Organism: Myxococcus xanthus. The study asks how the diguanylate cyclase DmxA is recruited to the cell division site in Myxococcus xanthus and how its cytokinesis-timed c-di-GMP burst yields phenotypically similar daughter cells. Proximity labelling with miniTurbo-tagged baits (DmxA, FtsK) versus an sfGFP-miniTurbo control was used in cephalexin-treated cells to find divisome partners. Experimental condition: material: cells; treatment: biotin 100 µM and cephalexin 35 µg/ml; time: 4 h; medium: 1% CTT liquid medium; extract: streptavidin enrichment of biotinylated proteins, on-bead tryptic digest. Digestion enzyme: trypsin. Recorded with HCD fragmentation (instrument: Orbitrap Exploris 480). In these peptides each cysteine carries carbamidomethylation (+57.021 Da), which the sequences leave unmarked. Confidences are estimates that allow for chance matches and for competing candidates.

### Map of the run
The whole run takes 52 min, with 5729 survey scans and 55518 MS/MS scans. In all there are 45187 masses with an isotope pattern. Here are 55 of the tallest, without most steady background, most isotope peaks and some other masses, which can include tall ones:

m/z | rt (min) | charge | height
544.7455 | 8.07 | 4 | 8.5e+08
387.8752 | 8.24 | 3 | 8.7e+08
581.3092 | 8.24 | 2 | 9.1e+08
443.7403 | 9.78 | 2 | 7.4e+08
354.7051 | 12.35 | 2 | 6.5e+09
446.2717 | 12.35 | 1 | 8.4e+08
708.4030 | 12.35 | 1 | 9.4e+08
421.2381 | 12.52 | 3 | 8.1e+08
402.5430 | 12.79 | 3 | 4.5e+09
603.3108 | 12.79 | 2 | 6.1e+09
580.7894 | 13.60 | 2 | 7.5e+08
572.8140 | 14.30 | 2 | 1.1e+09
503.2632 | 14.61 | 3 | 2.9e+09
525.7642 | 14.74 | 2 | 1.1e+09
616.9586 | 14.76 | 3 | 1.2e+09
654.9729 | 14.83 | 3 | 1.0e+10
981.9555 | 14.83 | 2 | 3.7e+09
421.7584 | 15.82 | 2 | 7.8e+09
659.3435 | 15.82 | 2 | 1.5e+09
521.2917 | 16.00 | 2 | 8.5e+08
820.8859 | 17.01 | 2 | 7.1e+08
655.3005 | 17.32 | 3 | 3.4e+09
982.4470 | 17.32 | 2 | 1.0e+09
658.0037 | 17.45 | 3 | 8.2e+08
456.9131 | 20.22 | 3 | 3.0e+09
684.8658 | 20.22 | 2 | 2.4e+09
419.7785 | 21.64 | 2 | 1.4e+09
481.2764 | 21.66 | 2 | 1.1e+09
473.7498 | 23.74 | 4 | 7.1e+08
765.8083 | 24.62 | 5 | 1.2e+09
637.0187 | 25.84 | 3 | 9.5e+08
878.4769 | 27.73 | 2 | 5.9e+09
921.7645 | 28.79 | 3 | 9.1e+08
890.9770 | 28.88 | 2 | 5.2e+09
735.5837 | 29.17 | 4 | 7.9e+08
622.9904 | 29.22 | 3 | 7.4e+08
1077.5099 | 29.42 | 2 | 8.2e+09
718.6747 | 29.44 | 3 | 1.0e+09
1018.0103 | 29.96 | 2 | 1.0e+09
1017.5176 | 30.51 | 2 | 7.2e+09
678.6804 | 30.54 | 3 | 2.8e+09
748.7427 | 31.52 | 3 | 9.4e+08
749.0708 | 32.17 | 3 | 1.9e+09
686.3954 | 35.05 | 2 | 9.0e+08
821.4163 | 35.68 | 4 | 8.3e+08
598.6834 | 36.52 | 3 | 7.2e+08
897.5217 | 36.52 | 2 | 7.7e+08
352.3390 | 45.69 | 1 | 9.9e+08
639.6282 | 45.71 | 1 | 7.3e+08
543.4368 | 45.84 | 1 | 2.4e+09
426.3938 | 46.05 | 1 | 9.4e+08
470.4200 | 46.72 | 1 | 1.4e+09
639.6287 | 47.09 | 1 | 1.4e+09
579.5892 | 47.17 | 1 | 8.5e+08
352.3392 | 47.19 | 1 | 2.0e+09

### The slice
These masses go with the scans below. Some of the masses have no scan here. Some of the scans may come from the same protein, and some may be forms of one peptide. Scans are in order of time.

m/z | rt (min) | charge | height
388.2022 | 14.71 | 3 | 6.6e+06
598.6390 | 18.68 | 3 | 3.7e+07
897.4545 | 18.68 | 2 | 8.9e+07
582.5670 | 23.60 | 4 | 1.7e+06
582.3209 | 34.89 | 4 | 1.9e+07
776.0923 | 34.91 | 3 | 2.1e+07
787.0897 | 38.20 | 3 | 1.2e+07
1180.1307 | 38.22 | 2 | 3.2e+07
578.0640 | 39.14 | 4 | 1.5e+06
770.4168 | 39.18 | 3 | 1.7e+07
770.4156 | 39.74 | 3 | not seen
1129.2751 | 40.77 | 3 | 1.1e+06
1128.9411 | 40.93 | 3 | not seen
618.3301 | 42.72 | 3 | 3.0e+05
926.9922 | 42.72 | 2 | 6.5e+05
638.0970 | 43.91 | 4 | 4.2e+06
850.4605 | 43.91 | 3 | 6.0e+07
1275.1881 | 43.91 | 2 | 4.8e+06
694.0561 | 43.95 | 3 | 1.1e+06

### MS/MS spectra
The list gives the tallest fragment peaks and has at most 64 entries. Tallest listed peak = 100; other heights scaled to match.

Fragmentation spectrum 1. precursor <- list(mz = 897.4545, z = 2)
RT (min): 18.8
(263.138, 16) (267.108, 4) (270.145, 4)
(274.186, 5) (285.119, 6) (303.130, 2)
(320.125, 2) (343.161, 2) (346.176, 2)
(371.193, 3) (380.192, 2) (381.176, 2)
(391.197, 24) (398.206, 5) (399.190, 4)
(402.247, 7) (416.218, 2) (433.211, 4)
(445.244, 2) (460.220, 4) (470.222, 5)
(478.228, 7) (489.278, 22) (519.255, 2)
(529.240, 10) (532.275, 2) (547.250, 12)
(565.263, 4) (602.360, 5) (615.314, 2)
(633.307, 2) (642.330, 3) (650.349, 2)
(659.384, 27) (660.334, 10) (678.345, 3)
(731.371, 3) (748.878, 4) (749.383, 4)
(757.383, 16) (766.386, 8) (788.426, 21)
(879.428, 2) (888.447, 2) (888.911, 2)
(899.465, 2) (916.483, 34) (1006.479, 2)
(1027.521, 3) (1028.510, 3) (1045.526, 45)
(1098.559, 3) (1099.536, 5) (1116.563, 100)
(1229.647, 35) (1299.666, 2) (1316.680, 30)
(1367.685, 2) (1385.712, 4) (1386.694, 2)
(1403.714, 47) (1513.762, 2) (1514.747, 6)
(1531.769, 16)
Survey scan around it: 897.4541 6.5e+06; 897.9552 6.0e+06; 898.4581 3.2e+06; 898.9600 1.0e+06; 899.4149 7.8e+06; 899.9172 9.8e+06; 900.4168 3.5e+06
Candidates:
- YVQSSIAEQEGLSQVR 0.99
Protein: Molybdopterin oxidoreductase, iron-sulfur binding subunit (MXAN_6079, Q1CZF9)
Ion assignments: 263.138 -> b2, 274.186 -> y2, 285.119 -> internal-QSS-18, 303.130 -> internal-QSS, 391.197 -> b3, 402.247 -> y3, 460.220 -> b4-18, 478.228 -> b4, 489.278 -> y4, 547.250 -> b5-18, 565.263 -> b5, 602.360 -> y5, 650.349 -> a6, 659.384 -> y6, 660.334 -> b6-18, 678.345 -> b6, 731.371 -> b7-18, 749.383 -> b7, 757.383 -> y14-18^2+, 766.386 -> y14^2+, 788.426 -> y7, 888.447 -> precursor-18^2+, 899.465 -> y8-17, 916.483 -> y8, 1006.479 -> b9, 1027.521 -> y9-18, 1028.510 -> y9-17, 1045.526 -> y9, 1098.559 -> y10-18, 1099.536 -> y10-17, 1116.563 -> y10, 1229.647 -> y11, 1299.666 -> y12-17, 1316.680 -> y12, 1385.712 -> y13-18, 1386.694 -> y13-17, 1403.714 -> y13, 1513.762 -> y14-18, 1514.747 -> y14-17, 1531.769 -> y14

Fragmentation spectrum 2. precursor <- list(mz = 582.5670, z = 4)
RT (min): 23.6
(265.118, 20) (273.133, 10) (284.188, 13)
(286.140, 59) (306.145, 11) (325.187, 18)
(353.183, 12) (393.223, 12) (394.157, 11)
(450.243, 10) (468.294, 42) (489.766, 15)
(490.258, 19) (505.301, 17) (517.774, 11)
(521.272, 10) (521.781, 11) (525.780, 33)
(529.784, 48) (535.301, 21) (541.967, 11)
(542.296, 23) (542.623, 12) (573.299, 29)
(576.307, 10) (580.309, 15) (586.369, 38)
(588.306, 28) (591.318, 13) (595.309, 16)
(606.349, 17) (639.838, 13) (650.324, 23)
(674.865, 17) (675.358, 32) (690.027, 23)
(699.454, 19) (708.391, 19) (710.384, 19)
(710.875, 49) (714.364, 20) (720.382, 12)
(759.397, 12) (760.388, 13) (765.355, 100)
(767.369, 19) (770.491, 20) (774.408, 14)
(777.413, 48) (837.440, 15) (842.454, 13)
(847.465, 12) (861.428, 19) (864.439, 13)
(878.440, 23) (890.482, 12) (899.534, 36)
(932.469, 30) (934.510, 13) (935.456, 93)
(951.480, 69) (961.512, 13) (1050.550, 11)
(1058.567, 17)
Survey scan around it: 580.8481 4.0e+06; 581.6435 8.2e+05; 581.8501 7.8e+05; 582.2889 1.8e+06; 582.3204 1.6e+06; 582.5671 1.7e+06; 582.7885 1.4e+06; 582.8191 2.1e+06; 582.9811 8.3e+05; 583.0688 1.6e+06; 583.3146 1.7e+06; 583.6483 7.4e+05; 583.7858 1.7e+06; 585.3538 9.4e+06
Candidates:
- QPAAVHALAHAIN(+0.98)AALGNTGTTVK 0.60
- something else 0.40
Protein: Molybdopterin oxidoreductase, iron-sulfur binding subunit (MXAN_6079, Q1CZF9), if the peptide is right
Ion assignments: 393.223 -> internal-HALA, 450.243 -> b5-17, 489.766 -> b10-18^2+, 490.258 -> y15^3+, 505.301 -> y5, 525.780 -> b11-17^2+, 606.349 -> y6, 639.838 -> b13-17^2+, 674.865 -> b14-18^2+, 675.358 -> b7, 710.384 -> b15-18^2+, 710.875 -> b15-17^2+, 720.382 -> y7, 759.397 -> y8-18, 760.388 -> y8-17, 777.413 -> y8, 842.454 -> b9-17, 890.482 -> y9, 961.512 -> y10, 1050.550 -> b11-17

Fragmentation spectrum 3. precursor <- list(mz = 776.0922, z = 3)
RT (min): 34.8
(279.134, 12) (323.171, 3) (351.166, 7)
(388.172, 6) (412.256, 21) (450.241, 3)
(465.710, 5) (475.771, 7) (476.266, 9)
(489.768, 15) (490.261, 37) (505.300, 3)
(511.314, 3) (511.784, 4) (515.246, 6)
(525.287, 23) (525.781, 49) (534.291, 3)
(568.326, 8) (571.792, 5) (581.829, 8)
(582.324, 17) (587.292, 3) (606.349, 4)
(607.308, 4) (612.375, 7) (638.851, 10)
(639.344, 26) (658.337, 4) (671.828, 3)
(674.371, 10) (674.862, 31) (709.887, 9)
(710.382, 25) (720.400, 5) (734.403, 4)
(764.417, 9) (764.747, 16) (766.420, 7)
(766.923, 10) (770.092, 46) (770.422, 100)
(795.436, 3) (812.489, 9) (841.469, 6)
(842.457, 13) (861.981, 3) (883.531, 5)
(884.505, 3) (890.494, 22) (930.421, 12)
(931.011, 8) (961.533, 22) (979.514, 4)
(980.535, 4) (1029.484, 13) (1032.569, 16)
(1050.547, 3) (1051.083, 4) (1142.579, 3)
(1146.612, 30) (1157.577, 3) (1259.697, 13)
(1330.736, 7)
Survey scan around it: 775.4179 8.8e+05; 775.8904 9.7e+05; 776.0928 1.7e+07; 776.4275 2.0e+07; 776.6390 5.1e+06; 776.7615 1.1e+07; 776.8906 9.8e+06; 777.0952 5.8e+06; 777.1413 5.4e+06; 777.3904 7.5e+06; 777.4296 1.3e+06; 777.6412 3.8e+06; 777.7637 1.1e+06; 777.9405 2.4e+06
Candidates:
- QPAAVHALAHAINAALGNTGTTVK 0.99
Protein: Molybdopterin oxidoreductase, iron-sulfur binding subunit (MXAN_6079, Q1CZF9)
Ion assignments: 351.166 -> b4-17, 450.241 -> b5-17, 476.266 -> internal-PAAVH, 489.768 -> b10-18^2+, 490.261 -> b10-17^2+, 505.300 -> y5, 525.287 -> b11-18^2+, 525.781 -> b11-17^2+, 534.291 -> b11^2+, 581.829 -> b12-18^2+, 582.324 -> b12-17^2+, 587.292 -> b6-17, 606.349 -> y6, 638.851 -> b13-18^2+, 639.344 -> b13-17^2+, 658.337 -> b7-17, 674.371 -> b14-18^2+, 674.862 -> b14-17^2+, 709.887 -> b15-18^2+, 710.382 -> b15-17^2+, 720.400 -> y7, 734.403 -> y15^2+, 766.420 -> b16-18^2+, 766.923 -> b16-17^2+, 770.092 -> precursor-18^3+, 770.422 -> precursor-17^3+, 795.436 -> b17-17^2+, 841.469 -> b9-18, 842.457 -> b9-17, 861.981 -> y18^2+, 890.494 -> y9, 961.533 -> y10, 979.514 -> b10-17, 1032.569 -> y11, 1050.547 -> b11-17, 1051.083 -> y22^2+, 1146.612 -> y12, 1259.697 -> y13, 1330.736 -> y14

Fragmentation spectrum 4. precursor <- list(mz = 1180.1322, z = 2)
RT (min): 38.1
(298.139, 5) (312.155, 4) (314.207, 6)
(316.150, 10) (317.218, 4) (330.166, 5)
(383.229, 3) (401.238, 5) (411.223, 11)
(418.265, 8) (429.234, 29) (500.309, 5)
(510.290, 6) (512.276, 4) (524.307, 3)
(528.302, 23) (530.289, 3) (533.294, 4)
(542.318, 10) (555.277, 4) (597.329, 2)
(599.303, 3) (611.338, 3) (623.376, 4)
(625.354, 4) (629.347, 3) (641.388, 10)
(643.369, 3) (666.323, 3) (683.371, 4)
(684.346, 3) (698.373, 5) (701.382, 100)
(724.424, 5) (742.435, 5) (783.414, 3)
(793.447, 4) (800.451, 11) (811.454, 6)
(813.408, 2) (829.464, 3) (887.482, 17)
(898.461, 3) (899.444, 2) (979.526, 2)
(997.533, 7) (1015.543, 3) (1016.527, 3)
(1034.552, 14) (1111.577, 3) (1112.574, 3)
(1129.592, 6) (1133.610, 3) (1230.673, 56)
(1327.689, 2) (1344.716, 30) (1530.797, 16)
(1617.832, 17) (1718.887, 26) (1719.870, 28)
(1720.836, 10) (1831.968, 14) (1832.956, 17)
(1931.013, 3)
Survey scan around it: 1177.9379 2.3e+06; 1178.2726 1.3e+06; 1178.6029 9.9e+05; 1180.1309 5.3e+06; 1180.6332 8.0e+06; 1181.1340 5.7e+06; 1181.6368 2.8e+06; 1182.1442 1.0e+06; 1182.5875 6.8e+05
Candidates:
- VDTLVITSWNPVFSVPADTGLK 0.99
Protein: Molybdopterin oxidoreductase, iron-sulfur binding subunit (MXAN_6079, Q1CZF9)
Ion assignments: 298.139 -> b3-18, 312.155 -> internal-DTL-18, 314.207 -> internal-TLV, 316.150 -> b3, 317.218 -> y3, 330.166 -> internal-DTL, 401.238 -> y4-17, 411.223 -> b4-18, 418.265 -> y4, 429.234 -> b4, 500.309 -> a5, 510.290 -> b5-18, 528.302 -> b5, 533.294 -> y5, 555.277 -> internal-PADTGL, 623.376 -> b6-18, 641.388 -> b6, 683.371 -> y7-18, 701.382 -> y7, 724.424 -> b7-18, 742.435 -> b7, 800.451 -> y8, 811.454 -> b8-18, 829.464 -> b8, 887.482 -> y9, 997.533 -> b9-18, 1015.543 -> b9, 1034.552 -> y10, 1111.577 -> b10-18, 1112.574 -> b10-18 iso1, 1129.592 -> b10, 1133.610 -> y11, 1230.673 -> y12, 1327.689 -> y13-17, 1344.716 -> y13, 1530.797 -> y14, 1617.832 -> y15, 1718.887 -> y16, 1831.968 -> y17, 1832.956 -> y17 iso1, 1931.013 -> y18

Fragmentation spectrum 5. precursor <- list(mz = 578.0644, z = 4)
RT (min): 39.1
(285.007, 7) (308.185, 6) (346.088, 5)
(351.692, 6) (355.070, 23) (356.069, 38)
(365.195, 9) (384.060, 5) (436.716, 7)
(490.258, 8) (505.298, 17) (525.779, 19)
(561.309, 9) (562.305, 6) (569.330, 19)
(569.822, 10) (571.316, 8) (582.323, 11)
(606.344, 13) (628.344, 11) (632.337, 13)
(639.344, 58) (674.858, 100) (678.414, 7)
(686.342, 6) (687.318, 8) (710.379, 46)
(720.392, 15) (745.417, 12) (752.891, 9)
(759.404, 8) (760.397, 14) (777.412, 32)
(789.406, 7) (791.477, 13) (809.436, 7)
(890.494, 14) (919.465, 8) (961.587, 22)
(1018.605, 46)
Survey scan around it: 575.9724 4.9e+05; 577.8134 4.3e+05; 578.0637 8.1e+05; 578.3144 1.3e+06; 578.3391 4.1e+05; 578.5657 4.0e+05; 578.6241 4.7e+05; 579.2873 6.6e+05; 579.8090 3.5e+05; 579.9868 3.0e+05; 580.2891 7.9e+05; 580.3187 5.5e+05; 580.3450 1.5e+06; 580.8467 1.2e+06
Compared with scan 3, this peptide measures about 17.03 Da lighter. Shared peaks include that scan's y5, y6, y7 and y9. Moved by the same mass, divided by the ion's charge: that scan's b11^2+ to 525.779.
Candidates:
- (-17.03)-QPAAVHALAHAINAALGNTGTTVK 0.90
Protein: Molybdopterin oxidoreductase, iron-sulfur binding subunit (MXAN_6079, Q1CZF9)
Ion assignments: 351.692 -> y7-18^2+, 490.258 -> b10^2+, 505.298 -> y5, 525.779 -> b11^2+, 582.323 -> b12^2+, 606.344 -> y6, 639.344 -> b13^2+, 674.858 -> b14^2+, 710.379 -> b15^2+, 720.392 -> y7, 759.404 -> y8-18, 760.397 -> y8-17, 777.412 -> y8, 890.494 -> y9
Likely co-fragmented peptide: HGGILQYVLR/2 at m/z 578.33, with 365.195 -> b4, 791.477 -> y6, 961.587 -> y8, 1018.605 -> y9

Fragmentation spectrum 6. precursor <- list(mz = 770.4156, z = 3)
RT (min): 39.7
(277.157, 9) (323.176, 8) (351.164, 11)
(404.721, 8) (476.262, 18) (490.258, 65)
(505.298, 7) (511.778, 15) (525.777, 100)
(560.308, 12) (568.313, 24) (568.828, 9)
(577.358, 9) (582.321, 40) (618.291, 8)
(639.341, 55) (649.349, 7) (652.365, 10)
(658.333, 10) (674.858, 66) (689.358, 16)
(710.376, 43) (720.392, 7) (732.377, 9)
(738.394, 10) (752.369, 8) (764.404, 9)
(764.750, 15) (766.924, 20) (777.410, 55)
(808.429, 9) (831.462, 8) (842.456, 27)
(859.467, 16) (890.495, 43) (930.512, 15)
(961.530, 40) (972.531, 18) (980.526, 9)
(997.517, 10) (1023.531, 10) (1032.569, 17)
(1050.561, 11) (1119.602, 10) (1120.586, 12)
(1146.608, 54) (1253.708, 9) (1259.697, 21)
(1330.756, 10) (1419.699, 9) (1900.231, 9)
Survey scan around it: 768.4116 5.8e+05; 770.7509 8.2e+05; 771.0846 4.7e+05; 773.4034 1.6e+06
The same neutral mass as scan 5, in a different charge state. Shared peaks include scan 5's b12^2+, b13^2+, b14^2+, b15^2+, y5, y7, y8 and y9.
Candidates:
- (-17.03)-QPAAVHALAHAINAALGNTGTTVK 0.99
Protein: Molybdopterin oxidoreductase, iron-sulfur binding subunit (MXAN_6079, Q1CZF9)
Ion assignments: 351.164 -> b4, 476.262 -> internal-PAAVH, 490.258 -> b10^2+, 505.298 -> y5, 525.777 -> b11^2+, 582.321 -> b12^2+, 639.341 -> b13^2+, 658.333 -> b7, 674.858 -> b14^2+, 710.376 -> b15^2+, 720.392 -> y7, 764.404 -> precursor-18^3+, 764.750 -> precursor-17^3+, 766.924 -> b16^2+, 777.410 -> y8, 842.456 -> b9, 890.495 -> y9, 930.512 -> y19^2+, 961.530 -> y10, 1023.531 -> b22-18^2+, 1032.569 -> y11, 1050.561 -> b11, 1146.608 -> y12, 1259.697 -> y13, 1330.756 -> y14

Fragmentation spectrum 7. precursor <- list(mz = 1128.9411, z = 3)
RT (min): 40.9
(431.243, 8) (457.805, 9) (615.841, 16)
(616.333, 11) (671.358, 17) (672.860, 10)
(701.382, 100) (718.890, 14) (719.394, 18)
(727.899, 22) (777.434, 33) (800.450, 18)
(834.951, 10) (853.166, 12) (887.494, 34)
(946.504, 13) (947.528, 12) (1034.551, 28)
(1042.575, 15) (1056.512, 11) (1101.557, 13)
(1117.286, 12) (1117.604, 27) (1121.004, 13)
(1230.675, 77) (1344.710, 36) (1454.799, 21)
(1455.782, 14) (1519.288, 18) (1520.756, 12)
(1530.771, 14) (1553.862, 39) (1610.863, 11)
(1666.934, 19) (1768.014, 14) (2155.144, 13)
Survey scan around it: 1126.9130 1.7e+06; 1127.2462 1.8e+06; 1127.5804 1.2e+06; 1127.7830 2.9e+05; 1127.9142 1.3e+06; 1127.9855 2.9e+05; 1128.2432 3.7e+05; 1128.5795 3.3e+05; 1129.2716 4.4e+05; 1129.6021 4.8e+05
Against scan 4, this peptide measures about 1025.55 Da heavier. Recurring here: that scan's y7, y8, y9, y10, y12, y13 and y14. Moved by the same mass: scan 4's b4 to 1454.799 (b14 here), b5 to 1553.862 (b15 here), b6 to 1666.934 (b16 here), b7 to 1768.014 (b17 here), b10 to 2155.144 (b20 here).
Candidates:
- ALVEDITAGRVDTLVITSWNPVFSVPADTGLK 0.90
Protein: Molybdopterin oxidoreductase, iron-sulfur binding subunit (MXAN_6079, Q1CZF9)
Ion assignments: 615.841 -> y12^2+, 671.358 -> b13^2+, 672.860 -> y13^2+, 701.382 -> y7, 718.890 -> b14-18^2+, 719.394 -> b14-17^2+, 727.899 -> b14^2+, 777.434 -> b15^2+, 800.450 -> y8, 887.494 -> y9, 1034.551 -> y10, 1117.604 -> b21-18^2+, 1230.675 -> y12, 1344.710 -> y13, 1454.799 -> b14, 1530.771 -> y14, 1553.862 -> b15, 1610.863 -> b31-18^2+, 1666.934 -> b16, 1768.014 -> b17, 2155.144 -> b20

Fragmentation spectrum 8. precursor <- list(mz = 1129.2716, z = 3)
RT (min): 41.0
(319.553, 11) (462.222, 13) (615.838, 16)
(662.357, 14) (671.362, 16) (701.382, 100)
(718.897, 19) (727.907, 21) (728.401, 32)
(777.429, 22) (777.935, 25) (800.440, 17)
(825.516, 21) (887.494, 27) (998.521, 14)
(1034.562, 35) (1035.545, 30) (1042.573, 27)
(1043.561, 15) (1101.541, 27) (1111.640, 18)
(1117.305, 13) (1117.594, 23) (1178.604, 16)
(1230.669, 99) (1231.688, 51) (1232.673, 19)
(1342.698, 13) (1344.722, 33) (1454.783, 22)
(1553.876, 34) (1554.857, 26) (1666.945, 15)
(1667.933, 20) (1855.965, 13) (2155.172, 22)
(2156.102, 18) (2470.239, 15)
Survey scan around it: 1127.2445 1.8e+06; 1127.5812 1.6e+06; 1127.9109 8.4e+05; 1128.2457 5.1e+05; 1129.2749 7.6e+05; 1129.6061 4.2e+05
Candidates:
- ALVEDITAGRVDTLVITSWNPVFSVPADTGLK picked at isotope +1 0.90
Protein: Molybdopterin oxidoreductase, iron-sulfur binding subunit (MXAN_6079, Q1CZF9)
Ion assignments: 615.838 -> y12^2+, 662.357 -> b13-18^2+, 671.362 -> b13^2+, 701.382 -> y7, 718.897 -> b14-18^2+, 727.907 -> b14^2+, 777.429 -> b15^2+, 777.935 -> b15^2+ iso1, 800.440 -> y8, 887.494 -> y9, 1034.562 -> y10, 1117.594 -> b21-18^2+, 1230.669 -> y12, 1342.698 -> b25^2+, 1344.722 -> y13, 1454.783 -> b14, 1553.876 -> b15, 1666.945 -> b16, 2155.172 -> b20

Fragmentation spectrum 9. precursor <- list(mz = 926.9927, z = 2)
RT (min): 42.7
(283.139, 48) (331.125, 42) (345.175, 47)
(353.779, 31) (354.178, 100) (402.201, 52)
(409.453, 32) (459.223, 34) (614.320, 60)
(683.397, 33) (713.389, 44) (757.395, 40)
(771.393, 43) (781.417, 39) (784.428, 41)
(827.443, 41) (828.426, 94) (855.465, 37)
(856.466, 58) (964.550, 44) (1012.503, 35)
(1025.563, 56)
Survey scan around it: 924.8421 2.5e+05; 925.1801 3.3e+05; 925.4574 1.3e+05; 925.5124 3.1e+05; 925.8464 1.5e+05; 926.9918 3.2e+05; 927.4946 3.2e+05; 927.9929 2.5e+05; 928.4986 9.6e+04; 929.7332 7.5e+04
Candidates:
- SQDVLAVAAAVAQAVGGPAAS 0.99
Protein: Molybdopterin oxidoreductase, iron-sulfur binding subunit (MXAN_6079, Q1CZF9)
Ion assignments: 331.125 -> b3, 345.175 -> y4, 402.201 -> y5, 459.223 -> y6, 614.320 -> b6, 713.389 -> b7, 757.395 -> y9, 784.428 -> b8, 828.426 -> y10, 855.465 -> b9, 1025.563 -> b11

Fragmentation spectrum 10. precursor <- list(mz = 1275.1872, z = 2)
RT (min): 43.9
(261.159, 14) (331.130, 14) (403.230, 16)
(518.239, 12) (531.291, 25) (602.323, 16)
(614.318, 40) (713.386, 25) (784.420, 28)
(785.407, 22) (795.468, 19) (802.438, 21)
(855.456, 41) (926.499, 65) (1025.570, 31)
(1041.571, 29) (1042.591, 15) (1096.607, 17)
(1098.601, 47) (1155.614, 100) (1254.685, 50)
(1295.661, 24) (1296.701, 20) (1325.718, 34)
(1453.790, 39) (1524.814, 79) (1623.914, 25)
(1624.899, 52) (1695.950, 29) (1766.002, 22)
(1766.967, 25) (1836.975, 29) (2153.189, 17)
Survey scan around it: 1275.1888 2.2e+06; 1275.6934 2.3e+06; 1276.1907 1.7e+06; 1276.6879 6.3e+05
Against scan 9, this peptide measures about 696.39 Da heavier. Recurring here: scan 9's b3, b6, b7, b8, b9 and b11. Moved by the same mass: scan 9's y4 to 1041.571 (y12 here), y5 to 1098.601 (y13 here), y6 to 1155.614 (y14 here), y9 to 1453.790 (y17 here), y10 to 1524.814 (y18 here).
Candidates:
- SQDVLAVAAAVAQAVGGPAASLAGAAANK 0.99
Protein: Molybdopterin oxidoreductase, iron-sulfur binding subunit (MXAN_6079, Q1CZF9)
Ion assignments: 261.159 -> y2, 331.130 -> b3, 403.230 -> y4, 531.291 -> y6, 602.323 -> y7, 614.318 -> b6, 713.386 -> b7, 784.420 -> b8, 785.407 -> y9-17, 802.438 -> y9, 855.456 -> b9, 926.499 -> b10, 1025.570 -> b11, 1041.571 -> y12, 1096.607 -> b12, 1098.601 -> y13, 1155.614 -> y14, 1254.685 -> y15, 1325.718 -> y16, 1453.790 -> y17, 1524.814 -> y18, 1623.914 -> y19, 1836.975 -> y22

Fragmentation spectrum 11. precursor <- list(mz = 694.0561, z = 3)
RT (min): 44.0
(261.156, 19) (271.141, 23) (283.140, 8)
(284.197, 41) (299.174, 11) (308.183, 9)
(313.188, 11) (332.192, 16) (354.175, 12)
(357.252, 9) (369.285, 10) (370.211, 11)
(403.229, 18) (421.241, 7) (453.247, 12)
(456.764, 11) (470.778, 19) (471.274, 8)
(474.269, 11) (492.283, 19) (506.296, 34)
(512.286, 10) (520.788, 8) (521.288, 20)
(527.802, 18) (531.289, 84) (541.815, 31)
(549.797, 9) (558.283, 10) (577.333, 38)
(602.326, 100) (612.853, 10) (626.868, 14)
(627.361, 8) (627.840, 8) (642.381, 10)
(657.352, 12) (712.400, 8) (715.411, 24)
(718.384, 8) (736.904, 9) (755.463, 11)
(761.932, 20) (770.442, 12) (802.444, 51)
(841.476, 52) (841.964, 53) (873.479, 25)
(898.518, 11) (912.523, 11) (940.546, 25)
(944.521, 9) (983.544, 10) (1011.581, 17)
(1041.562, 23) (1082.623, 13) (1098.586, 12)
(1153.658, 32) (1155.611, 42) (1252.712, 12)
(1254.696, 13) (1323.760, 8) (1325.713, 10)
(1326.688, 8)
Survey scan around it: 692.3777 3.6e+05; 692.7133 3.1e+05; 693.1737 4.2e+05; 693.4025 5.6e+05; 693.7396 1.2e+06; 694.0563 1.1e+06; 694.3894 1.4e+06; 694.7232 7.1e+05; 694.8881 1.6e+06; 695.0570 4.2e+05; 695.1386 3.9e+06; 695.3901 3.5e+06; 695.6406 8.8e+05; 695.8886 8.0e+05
Compared with scan 9, this peptide measures about 227.18 Da heavier. Shifted by that mass: that scan's b6 to 841.476 (b8 here), b7 to 940.546 (b9 here), b8 to 1011.581 (b10 here), b9 to 1082.623 (b11 here), b11 to 1252.712 (b13 here).
Candidates:
- VKSQDVLAVAAAVAQAVGGPAAS 0.90
Protein: Molybdopterin oxidoreductase, iron-sulfur binding subunit (MXAN_6079, Q1CZF9)
Ion assignments: 271.141 -> internal-AQA, 283.140 -> internal-GGPA, 284.197 -> internal-VLA, 299.174 -> internal-VAQ, 313.188 -> internal-AVAA, 370.211 -> internal-AVAQ, 421.241 -> b8^2+, 470.778 -> b9^2+, 506.296 -> b10^2+, 541.815 -> b11^2+, 558.283 -> b5, 577.333 -> b12^2+, 626.868 -> b13^2+, 657.352 -> b6, 761.932 -> b16^2+, 770.442 -> b7, 841.476 -> b8, 940.546 -> b9, 1011.581 -> b10, 1082.623 -> b11, 1153.658 -> b12, 1252.712 -> b13, 1323.760 -> b14

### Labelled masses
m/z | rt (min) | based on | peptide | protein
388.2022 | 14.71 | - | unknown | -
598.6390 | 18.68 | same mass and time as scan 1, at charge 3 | YVQSSIAEQEGLSQVR | Molybdopterin oxidoreductase, iron-sulfur binding subunit (Q1CZF9)
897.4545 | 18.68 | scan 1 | YVQSSIAEQEGLSQVR | Molybdopterin oxidoreductase, iron-sulfur binding subunit (Q1CZF9)
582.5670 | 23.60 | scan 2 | QPAAVHALAHAIN(+0.98)AALGNTGTTVK (uncertain) | Molybdopterin oxidoreductase, iron-sulfur binding subunit (Q1CZF9), if the peptide is right
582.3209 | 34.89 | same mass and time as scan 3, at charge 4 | QPAAVHALAHAINAALGNTGTTVK | Molybdopterin oxidoreductase, iron-sulfur binding subunit (Q1CZF9)
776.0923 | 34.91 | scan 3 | QPAAVHALAHAINAALGNTGTTVK | Molybdopterin oxidoreductase, iron-sulfur binding subunit (Q1CZF9)
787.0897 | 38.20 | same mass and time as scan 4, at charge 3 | VDTLVITSWNPVFSVPADTGLK | Molybdopterin oxidoreductase, iron-sulfur binding subunit (Q1CZF9)
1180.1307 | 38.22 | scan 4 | VDTLVITSWNPVFSVPADTGLK | Molybdopterin oxidoreductase, iron-sulfur binding subunit (Q1CZF9)
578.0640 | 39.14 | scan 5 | (-17.03)-QPAAVHALAHAINAALGNTGTTVK | Molybdopterin oxidoreductase, iron-sulfur binding subunit (Q1CZF9)
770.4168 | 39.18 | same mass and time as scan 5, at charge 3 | (-17.03)-QPAAVHALAHAINAALGNTGTTVK | Molybdopterin oxidoreductase, iron-sulfur binding subunit (Q1CZF9)
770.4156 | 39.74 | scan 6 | (-17.03)-QPAAVHALAHAINAALGNTGTTVK | Molybdopterin oxidoreductase, iron-sulfur binding subunit (Q1CZF9)
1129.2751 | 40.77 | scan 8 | ALVEDITAGRVDTLVITSWNPVFSVPADTGLK picked at isotope +1 | Molybdopterin oxidoreductase, iron-sulfur binding subunit (Q1CZF9)
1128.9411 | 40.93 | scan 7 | ALVEDITAGRVDTLVITSWNPVFSVPADTGLK | Molybdopterin oxidoreductase, iron-sulfur binding subunit (Q1CZF9)
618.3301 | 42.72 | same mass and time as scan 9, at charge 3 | SQDVLAVAAAVAQAVGGPAAS | Molybdopterin oxidoreductase, iron-sulfur binding subunit (Q1CZF9)
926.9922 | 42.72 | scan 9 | SQDVLAVAAAVAQAVGGPAAS | Molybdopterin oxidoreductase, iron-sulfur binding subunit (Q1CZF9)
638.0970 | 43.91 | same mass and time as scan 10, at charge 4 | SQDVLAVAAAVAQAVGGPAASLAGAAANK | Molybdopterin oxidoreductase, iron-sulfur binding subunit (Q1CZF9)
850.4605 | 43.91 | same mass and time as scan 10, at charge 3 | SQDVLAVAAAVAQAVGGPAASLAGAAANK | Molybdopterin oxidoreductase, iron-sulfur binding subunit (Q1CZF9)
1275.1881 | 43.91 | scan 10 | SQDVLAVAAAVAQAVGGPAASLAGAAANK | Molybdopterin oxidoreductase, iron-sulfur binding subunit (Q1CZF9)
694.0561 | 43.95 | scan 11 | VKSQDVLAVAAAVAQAVGGPAAS | Molybdopterin oxidoreductase, iron-sulfur binding subunit (Q1CZF9)

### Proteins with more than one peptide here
- Scans 1, 3, 4, 5, 6, 7, 8, 9, 10 and 11: 7 peptides of Molybdopterin oxidoreductase, iron-sulfur binding subunit (MXAN_6079, Q1CZF9). These scans cover residues 344-374 and 408-479 of its 1064 residues. Scan 2 may belong here too.